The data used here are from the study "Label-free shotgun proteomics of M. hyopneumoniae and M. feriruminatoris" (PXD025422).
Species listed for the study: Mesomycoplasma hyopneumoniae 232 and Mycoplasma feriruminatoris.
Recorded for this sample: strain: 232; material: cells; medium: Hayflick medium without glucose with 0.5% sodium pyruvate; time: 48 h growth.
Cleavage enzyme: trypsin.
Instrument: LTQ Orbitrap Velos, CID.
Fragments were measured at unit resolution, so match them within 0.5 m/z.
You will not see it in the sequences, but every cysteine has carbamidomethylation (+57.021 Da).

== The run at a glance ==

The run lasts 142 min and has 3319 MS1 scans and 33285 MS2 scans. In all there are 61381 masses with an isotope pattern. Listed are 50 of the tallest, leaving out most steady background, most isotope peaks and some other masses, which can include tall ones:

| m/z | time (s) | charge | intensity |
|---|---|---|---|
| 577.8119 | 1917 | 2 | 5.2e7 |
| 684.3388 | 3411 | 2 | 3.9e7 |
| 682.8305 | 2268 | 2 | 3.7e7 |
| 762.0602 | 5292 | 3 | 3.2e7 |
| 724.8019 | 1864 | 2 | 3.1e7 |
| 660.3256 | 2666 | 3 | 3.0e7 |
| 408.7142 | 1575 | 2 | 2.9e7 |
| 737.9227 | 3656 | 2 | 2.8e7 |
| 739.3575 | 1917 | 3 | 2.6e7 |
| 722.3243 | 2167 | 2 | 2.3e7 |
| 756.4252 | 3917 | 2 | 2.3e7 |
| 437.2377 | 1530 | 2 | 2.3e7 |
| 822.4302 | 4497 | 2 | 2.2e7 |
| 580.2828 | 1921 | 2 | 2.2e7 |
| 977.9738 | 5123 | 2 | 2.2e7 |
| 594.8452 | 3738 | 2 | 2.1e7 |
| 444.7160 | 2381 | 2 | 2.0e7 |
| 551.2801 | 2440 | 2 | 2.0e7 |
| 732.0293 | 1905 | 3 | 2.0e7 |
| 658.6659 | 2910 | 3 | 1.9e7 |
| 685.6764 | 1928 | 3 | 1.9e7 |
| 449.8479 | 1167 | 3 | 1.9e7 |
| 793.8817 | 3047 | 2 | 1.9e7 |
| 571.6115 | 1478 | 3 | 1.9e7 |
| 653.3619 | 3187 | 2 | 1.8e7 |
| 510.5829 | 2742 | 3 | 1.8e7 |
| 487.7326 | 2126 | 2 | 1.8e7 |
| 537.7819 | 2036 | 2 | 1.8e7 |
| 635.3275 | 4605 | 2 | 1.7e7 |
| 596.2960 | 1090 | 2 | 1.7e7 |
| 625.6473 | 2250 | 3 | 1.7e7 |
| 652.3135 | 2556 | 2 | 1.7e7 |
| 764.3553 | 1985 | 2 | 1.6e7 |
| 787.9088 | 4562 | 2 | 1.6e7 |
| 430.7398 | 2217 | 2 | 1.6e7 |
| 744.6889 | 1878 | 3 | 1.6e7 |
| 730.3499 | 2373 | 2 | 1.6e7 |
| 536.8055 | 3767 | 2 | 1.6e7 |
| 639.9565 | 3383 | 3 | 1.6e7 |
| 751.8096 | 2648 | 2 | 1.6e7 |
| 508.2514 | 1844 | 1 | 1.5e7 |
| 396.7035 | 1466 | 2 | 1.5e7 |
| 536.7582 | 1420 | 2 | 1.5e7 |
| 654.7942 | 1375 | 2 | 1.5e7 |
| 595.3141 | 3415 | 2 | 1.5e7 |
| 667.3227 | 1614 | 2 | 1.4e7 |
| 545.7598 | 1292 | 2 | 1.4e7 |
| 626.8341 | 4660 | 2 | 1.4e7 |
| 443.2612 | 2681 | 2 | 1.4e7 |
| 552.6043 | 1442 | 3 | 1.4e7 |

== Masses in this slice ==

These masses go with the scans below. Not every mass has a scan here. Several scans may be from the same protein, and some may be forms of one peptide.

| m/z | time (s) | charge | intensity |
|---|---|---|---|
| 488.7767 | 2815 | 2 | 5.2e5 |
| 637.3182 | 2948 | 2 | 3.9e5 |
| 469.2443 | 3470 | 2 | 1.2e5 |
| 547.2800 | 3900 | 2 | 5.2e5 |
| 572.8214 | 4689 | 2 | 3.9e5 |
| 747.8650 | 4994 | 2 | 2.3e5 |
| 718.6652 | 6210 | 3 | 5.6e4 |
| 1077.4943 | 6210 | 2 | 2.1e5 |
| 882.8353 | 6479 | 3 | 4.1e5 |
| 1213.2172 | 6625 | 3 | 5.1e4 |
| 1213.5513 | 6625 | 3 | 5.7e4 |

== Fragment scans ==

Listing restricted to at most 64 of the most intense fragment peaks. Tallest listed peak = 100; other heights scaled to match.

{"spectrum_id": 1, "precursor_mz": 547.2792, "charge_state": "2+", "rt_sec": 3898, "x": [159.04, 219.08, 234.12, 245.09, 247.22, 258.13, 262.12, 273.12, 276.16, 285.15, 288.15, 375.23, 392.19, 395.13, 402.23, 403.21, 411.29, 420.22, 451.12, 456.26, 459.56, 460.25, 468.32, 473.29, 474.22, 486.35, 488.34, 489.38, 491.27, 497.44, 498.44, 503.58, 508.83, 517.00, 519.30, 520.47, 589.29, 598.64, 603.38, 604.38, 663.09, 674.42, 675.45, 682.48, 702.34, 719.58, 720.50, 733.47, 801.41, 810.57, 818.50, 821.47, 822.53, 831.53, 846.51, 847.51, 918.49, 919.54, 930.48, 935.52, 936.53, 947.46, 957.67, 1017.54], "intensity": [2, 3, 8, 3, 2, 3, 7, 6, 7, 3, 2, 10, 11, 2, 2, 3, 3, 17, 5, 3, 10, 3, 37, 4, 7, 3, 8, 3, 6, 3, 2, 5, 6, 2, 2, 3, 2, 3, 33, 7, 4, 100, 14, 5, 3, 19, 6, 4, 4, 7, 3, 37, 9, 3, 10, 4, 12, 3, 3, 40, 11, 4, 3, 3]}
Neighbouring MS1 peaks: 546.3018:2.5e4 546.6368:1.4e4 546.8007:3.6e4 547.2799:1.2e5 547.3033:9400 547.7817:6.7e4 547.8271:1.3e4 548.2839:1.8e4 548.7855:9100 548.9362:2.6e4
Best hit: SANFADLVEK
Certainty: 0.99
Other candidates: -
Assigned peaks: b2 (159.04); a3 (245.09); b3 (273.12); y2 (276.16); y3 (375.23); a4 (392.19); b4-H2O (402.23); b4-NH3 (403.21); y7^2 (411.29); b4 (420.22); y8-H2O^2 (459.56); y8^2 (468.32); b5-H2O (473.29); b5-NH3 (474.22); y4 (488.34); y4 M+1 (489.38); b5 (491.27); b6-NH3 (589.29); y5 (603.38); y5 M+1 (604.38); y6 (674.42); y6 M+1 (675.45); b7-NH3 (702.34); b8-NH3 (801.41); b8 (818.50); y7 (821.47); y7 M+1 (822.53); y8-NH3 (918.49); b9-NH3 (930.48); y8 (935.52); y8 M+1 (936.53); b9 (947.46)

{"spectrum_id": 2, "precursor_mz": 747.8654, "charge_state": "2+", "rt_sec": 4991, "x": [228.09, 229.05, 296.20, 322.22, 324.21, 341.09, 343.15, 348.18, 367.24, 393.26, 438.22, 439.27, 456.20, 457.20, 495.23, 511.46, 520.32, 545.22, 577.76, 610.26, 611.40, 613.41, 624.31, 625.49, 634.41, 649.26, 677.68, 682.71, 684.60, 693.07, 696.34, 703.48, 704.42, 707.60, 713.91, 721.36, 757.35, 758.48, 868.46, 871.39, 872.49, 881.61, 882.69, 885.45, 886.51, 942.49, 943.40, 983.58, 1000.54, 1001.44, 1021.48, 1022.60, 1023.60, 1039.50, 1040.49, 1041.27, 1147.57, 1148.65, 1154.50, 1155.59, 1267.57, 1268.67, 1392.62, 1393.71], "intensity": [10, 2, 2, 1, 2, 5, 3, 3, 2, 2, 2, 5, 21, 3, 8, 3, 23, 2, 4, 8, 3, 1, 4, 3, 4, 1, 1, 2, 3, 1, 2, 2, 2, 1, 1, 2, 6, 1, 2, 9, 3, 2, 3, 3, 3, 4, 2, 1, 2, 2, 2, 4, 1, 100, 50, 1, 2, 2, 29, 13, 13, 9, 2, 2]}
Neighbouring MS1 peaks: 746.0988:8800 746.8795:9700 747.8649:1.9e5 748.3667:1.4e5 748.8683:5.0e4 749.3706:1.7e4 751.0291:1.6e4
Best hit: LNLDPANFDFSNK
Certainty: 0.99
Other candidates: -
Assigned peaks: b2 (228.09); b3-NH3 (324.21); b3 (341.09); y3 (348.18); b4-H2O (438.22); b4-NH3 (439.27); b4 (456.20); b4 M+1 (457.20); y4 (495.23); y9^2 (520.32); y10^2 (577.76); y5 (610.26); y5 M+1 (611.40); b6 (624.31); y11^2 (634.41); y6 (757.35); y6 M+1 (758.48); b8-NH3 (868.46); y7 (871.39); y7 M+1 (872.49); b8 (885.45); y8 (942.49); y8 M+1 (943.40); b9 (1000.54); y9-H2O (1021.48); y9 (1039.50); y9 M+1 (1040.49); b10 (1147.57); y10 (1154.50); y10 M+1 (1155.59); y11 (1267.57); y11 M+1 (1268.67)

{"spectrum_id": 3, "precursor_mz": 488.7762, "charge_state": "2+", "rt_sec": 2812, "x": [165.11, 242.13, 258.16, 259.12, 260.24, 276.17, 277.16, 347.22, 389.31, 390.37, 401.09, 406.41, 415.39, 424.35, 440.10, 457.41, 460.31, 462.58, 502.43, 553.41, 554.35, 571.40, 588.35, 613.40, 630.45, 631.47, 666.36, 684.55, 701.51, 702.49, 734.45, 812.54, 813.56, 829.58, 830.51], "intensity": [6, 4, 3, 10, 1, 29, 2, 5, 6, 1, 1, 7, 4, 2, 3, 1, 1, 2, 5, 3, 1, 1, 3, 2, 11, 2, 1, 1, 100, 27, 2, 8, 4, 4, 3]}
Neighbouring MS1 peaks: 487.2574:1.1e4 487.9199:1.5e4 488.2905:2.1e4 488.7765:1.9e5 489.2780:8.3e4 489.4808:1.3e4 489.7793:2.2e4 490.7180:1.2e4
Best hit: FQAQIIEK
Certainty: 0.99
Other candidates: -
Assigned peaks: b2-NH3 (259.12); y2 or b2 (276.17); b3 (347.22); y3 (389.31); y3 M+1 (390.37); y7-H2O^2 (406.41); y7^2 (415.39); y4 (502.43); b5 (588.35); y5 (630.45); y5 M+1 (631.47); y6 (701.51); y6 M+1 (702.49); y7 (829.58); b7 (830.51)

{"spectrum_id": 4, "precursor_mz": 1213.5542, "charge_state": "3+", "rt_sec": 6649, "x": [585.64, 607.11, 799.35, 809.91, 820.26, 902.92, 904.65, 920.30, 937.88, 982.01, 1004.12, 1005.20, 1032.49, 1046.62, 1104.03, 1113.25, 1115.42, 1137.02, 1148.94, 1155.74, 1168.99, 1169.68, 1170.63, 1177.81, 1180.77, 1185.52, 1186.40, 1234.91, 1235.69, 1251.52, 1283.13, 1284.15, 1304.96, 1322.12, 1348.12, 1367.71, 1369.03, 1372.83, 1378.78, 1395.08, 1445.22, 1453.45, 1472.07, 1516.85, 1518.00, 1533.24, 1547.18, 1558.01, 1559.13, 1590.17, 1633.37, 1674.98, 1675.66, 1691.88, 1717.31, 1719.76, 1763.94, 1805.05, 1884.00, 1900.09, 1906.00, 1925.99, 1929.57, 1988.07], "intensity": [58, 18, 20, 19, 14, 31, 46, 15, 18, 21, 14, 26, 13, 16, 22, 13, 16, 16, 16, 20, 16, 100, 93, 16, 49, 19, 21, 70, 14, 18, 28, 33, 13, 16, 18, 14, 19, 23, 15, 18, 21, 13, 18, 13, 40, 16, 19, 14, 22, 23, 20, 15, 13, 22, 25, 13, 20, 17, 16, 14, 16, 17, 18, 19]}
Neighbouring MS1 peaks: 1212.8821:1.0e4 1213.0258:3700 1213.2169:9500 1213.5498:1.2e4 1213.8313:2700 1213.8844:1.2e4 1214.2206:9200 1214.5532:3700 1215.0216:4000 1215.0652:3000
Best hit: NQGNQEASEIDNEFVQALEYGMPPAGGCGIGIDR picked at isotope +2
Certainty: 0.40
Other candidates: NQGNQEASEIDNEFVQ[Deamidated]ALEYGMPPAGGCGIGIDR picked at isotope +1 0.10; NQGNQEASEIDN[Deamidated]EFVQALEYGMPPAGGCGIGIDR picked at isotope +1 0.10
A deamidated peptide is hard to tell from a heavier isotope of the unmodified one.
Assigned peaks (top candidate): y12^2 (585.64); y9 (904.65); b17^2 (937.88); y22^2 or b21^2 (1168.99); y12 (1169.68); y12 M+1 (1170.63); b11 (1186.40); b22^2 (1234.91); b23^2 (1283.13); b15 (1675.66); b18 (1988.07)

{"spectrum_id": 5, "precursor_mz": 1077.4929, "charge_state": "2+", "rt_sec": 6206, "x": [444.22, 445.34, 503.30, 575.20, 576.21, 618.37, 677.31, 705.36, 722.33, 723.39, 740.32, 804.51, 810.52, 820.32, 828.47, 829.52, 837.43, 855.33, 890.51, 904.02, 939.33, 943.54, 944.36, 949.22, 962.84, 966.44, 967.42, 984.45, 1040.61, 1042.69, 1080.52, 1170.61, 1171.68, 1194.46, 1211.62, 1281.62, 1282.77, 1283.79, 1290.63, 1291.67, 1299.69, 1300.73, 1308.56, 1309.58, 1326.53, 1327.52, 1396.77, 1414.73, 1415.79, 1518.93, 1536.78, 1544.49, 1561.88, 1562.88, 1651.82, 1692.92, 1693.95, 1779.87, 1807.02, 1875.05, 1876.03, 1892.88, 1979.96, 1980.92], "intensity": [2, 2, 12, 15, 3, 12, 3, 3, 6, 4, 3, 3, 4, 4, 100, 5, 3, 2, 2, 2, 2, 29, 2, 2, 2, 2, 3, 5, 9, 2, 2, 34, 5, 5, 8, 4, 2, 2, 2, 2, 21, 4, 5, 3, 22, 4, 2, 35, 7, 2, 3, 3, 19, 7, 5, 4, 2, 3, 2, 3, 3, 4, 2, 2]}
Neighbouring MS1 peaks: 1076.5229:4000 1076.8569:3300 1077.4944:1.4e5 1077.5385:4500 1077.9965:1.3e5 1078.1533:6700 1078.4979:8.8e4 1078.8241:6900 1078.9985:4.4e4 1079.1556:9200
Best hit: EFANMFDELNDPIDQLSR
Certainty: 0.99
Other candidates: -
Assigned peaks: b4-H2O (444.22); y4 (503.30); b5-H2O (575.20); y5 (618.37); b6-H2O (722.33); b6 (740.32); y7-H2O (810.52); y7 (828.47); y7 M+1 (829.52); b7-H2O (837.43); b7 (855.33); y8 (943.54); y8 M+1 (944.36); b8-H2O (966.44); b8-NH3 (967.42); b8 (984.45); y9-NH3 (1040.61); b9-NH3 (1080.52); y10 (1170.61); y10 M+1 (1171.68); b10-NH3 (1194.46); b10 (1211.62); y11-H2O (1281.62); y11 (1299.69); y11 M+1 (1300.73); b11-H2O (1308.56); b11 (1326.53); b11 M+1 (1327.52); y12-H2O (1396.77); y12 (1414.73); y12 M+1 (1415.79); b13 (1536.78); y13 (1561.88); y13 M+1 (1562.88); b14 (1651.82); y14 (1692.92); y14 M+1 (1693.95); b15 (1779.87); y15 (1807.02); b16 (1892.88); b17 (1979.96); b17 M+1 (1980.92)

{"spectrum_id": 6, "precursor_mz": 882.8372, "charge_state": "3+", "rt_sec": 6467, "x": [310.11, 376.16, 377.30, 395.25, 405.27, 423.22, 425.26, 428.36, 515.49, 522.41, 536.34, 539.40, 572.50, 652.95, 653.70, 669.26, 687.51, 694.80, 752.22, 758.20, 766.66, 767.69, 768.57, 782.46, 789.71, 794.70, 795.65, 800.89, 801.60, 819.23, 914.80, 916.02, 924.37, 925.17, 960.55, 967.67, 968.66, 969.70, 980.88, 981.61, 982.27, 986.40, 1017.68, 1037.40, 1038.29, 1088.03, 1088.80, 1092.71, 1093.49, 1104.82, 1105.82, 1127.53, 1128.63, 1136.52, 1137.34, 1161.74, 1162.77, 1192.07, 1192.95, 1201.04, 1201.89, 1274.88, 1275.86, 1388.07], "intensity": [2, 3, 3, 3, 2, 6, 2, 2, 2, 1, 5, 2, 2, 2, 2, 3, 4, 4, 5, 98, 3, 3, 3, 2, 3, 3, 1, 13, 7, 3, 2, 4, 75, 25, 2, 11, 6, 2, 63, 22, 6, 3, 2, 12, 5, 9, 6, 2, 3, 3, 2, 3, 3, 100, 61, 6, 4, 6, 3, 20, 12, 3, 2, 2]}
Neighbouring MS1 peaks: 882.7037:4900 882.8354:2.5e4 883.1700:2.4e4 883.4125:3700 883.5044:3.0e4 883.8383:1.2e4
Best hit: FVEPTLINPTFIIGHPIEISPLAK
Certainty: 0.99
Other candidates: -
Assigned peaks: b3 (376.16); y4 (428.36); b6 (687.51); y13^2 (694.80); y21^3 (758.20); b7-H2O (782.46); y22^3 (800.89); y17^2 (924.37); y9 (967.67); y9 M+1 (968.66); y18^2 (980.88); y19^2 (1037.40); y20^2 (1088.03); y10 (1104.82); y10 M+1 (1105.82); y21^2 (1136.52); y11 (1161.74); y11 M+1 (1162.77); y22^2 (1201.04); y12 (1274.88); y12 M+1 (1275.86)

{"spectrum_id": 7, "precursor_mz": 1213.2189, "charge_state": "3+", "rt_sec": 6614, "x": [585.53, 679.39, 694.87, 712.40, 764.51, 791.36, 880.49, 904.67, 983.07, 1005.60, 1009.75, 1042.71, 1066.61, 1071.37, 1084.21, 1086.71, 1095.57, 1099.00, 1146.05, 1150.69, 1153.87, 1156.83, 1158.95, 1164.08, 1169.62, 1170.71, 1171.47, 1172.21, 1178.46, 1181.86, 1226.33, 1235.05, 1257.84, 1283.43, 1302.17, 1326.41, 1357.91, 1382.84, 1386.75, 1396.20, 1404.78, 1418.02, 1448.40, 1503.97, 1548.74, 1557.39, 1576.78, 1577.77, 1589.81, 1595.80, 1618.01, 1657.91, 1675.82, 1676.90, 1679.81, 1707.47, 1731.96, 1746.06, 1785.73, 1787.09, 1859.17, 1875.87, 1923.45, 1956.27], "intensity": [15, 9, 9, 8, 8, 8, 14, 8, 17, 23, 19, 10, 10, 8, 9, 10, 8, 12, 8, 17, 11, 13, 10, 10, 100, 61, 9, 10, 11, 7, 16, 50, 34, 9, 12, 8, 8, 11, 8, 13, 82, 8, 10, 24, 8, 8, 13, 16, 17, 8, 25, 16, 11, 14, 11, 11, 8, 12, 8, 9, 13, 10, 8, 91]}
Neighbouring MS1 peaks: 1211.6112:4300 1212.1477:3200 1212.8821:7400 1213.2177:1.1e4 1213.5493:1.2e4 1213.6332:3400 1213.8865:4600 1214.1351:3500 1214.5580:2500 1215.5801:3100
Best hit: NQGNQEASEIDNEFVQ[Deamidated]ALEYGMPPAGGCGIGIDR
Certainty: 0.30
Other candidates: NQGNQEASEIDN[Deamidated]EFVQALEYGMPPAGGCGIGIDR 0.30; NQGNQEASEIDNEFVQALEYGMPPAGGCGIGIDR picked at isotope +1 0.10; NQGN[Deamidated]QEASEIDNEFVQALEYGMPPAGGCGIGIDR 0.05
Assigned peaks (top candidate): y12^2 (585.53); y14^2 (679.39); y9 (904.67); b10 (1071.37); b22^2 (1235.05); b26^2 or y26-H2O^2 (1396.20); y26^2 (1404.78); y29^2 or a14 (1548.74); b14 (1576.78); b14 M+1 (1577.77); b30^2 (1589.81); b31^2 (1618.01); b15 (1675.82); b15 M+1 (1676.90); b17 (1875.87)

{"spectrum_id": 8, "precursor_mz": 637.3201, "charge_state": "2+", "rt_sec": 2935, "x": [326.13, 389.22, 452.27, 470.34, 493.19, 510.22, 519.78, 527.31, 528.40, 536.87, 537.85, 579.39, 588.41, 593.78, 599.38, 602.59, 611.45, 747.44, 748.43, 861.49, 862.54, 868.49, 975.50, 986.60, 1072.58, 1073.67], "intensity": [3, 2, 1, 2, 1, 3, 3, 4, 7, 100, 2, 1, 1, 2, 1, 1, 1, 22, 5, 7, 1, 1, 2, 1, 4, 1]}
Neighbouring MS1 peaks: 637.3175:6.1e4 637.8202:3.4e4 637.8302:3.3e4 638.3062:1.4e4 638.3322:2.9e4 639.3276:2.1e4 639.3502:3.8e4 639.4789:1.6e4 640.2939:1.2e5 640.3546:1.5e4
Best hit: SNPNNPNFTLR
Certainty: 0.99
Other candidates: -
Assigned peaks: y3 (389.22); b5-NH3 (510.22); b5 (527.31); y9^2 (536.87); y6 (747.44); y6 M+1 (748.43); y7 (861.49); y7 M+1 (862.54); y8 (975.50); y9 (1072.58); y9 M+1 (1073.67)

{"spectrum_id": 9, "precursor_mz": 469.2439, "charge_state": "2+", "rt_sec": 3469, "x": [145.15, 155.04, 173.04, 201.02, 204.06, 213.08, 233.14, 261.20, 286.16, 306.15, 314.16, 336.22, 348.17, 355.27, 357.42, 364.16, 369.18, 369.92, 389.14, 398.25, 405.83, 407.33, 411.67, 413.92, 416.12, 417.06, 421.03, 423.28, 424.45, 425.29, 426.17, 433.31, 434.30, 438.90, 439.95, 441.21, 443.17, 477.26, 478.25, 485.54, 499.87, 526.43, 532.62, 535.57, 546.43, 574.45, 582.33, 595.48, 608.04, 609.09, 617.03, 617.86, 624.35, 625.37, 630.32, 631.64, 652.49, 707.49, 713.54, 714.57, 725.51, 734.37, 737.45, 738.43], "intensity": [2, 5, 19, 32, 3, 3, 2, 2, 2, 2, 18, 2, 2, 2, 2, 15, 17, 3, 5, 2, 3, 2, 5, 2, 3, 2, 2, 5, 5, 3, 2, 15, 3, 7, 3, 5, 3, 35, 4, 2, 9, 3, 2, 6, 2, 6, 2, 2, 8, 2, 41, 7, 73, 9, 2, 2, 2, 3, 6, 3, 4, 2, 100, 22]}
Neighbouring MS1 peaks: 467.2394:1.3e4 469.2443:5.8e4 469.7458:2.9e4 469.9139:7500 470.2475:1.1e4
Best hit: AELFICGK
Certainty: 0.99
Other candidates: -
Assigned peaks: a2 (173.04); b2 (201.02); y2 (204.06); b3 (314.16); y3 (364.16); y6^2 (369.18); b4-H2O (443.17); y4 (477.26); y4 M+1 (478.25); b5 (574.45); y5 (624.35); y5 M+1 (625.37); b6 (734.37); y6 (737.45); y6 M+1 (738.43)

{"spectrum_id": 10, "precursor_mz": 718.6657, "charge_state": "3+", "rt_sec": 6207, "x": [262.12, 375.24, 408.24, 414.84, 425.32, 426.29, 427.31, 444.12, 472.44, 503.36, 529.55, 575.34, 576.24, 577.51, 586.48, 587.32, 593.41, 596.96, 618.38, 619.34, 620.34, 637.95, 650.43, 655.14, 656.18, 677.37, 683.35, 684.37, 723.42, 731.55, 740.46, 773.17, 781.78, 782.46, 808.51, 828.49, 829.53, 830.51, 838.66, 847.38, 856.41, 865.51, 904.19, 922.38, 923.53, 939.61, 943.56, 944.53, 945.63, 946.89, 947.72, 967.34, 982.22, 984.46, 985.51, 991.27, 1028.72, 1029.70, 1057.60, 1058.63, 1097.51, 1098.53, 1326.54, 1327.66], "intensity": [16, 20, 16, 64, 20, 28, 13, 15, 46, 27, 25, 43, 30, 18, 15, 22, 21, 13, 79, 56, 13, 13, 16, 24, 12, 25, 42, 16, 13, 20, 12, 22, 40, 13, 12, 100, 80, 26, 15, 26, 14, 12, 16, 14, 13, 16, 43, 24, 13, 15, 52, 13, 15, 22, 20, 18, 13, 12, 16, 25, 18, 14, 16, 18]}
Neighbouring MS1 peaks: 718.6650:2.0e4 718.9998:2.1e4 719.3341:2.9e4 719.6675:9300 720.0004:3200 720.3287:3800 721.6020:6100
The same neutral mass as scan 5, at another charge and at about the same time. Recurring here: that scan's b6, b8, b11, y4, y5, y7 and y8.
Best hit: EFANMFDELNDPIDQLSR
Certainty: 0.99
Other candidates: -
Assigned peaks: y2 (262.12); y3 (375.24); y7^2 (414.84); y8^2 (472.44); y4 (503.36); y9^2 (529.55); b5-H2O (575.34); b5 (593.41); y5 (618.38); y11^2 (650.43); y6 (731.55); b6 (740.46); y13^2 (781.78); y7 (828.49); y15^2 (904.19); y16^2 (939.61); y8 (943.56); y8 M+1 (944.53); b16^2 (946.89); b8 (984.46); y9 (1057.60); b9 (1097.51); b9 M+1 (1098.53); b11 (1326.54)

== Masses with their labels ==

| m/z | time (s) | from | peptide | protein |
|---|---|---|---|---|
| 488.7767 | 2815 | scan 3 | FQAQIIEK | lysS |
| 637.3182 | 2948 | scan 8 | SNPNNPNFTLR | lysS |
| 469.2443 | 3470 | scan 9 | AELFICGK | lysS |
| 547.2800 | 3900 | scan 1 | SANFADLVEK | lysS |
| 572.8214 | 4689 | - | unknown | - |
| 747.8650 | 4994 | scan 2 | LNLDPANFDFSNK | lysS |
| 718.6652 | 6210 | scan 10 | EFANMFDELNDPIDQLSR | lysS |
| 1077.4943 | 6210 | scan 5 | EFANMFDELNDPIDQLSR | lysS |
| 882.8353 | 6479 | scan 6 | FVEPTLINPTFIIGHPIEISPLAK | lysS |
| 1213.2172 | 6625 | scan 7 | NQGNQEASEIDNEFVQ[Deamidated]ALEYGMPPAGGCGIGIDR (only a guess) | lysS, if the peptide is right |
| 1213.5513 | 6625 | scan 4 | NQGNQEASEIDNEFVQALEYGMPPAGGCGIGIDR picked at isotope +2 (only a guess) | lysS, if the peptide is right |

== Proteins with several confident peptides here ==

- Scans 1, 2, 3, 5, 6, 8, 9 and 10: 7 peptides of Lysine--tRNA ligase (lysS, Q4A8F8, Mesomycoplasma hyopneumoniae). These scans cover residues 291-303, 330-339 and 364-432 of its 491 residues. Scans 4 and 7 may belong here too.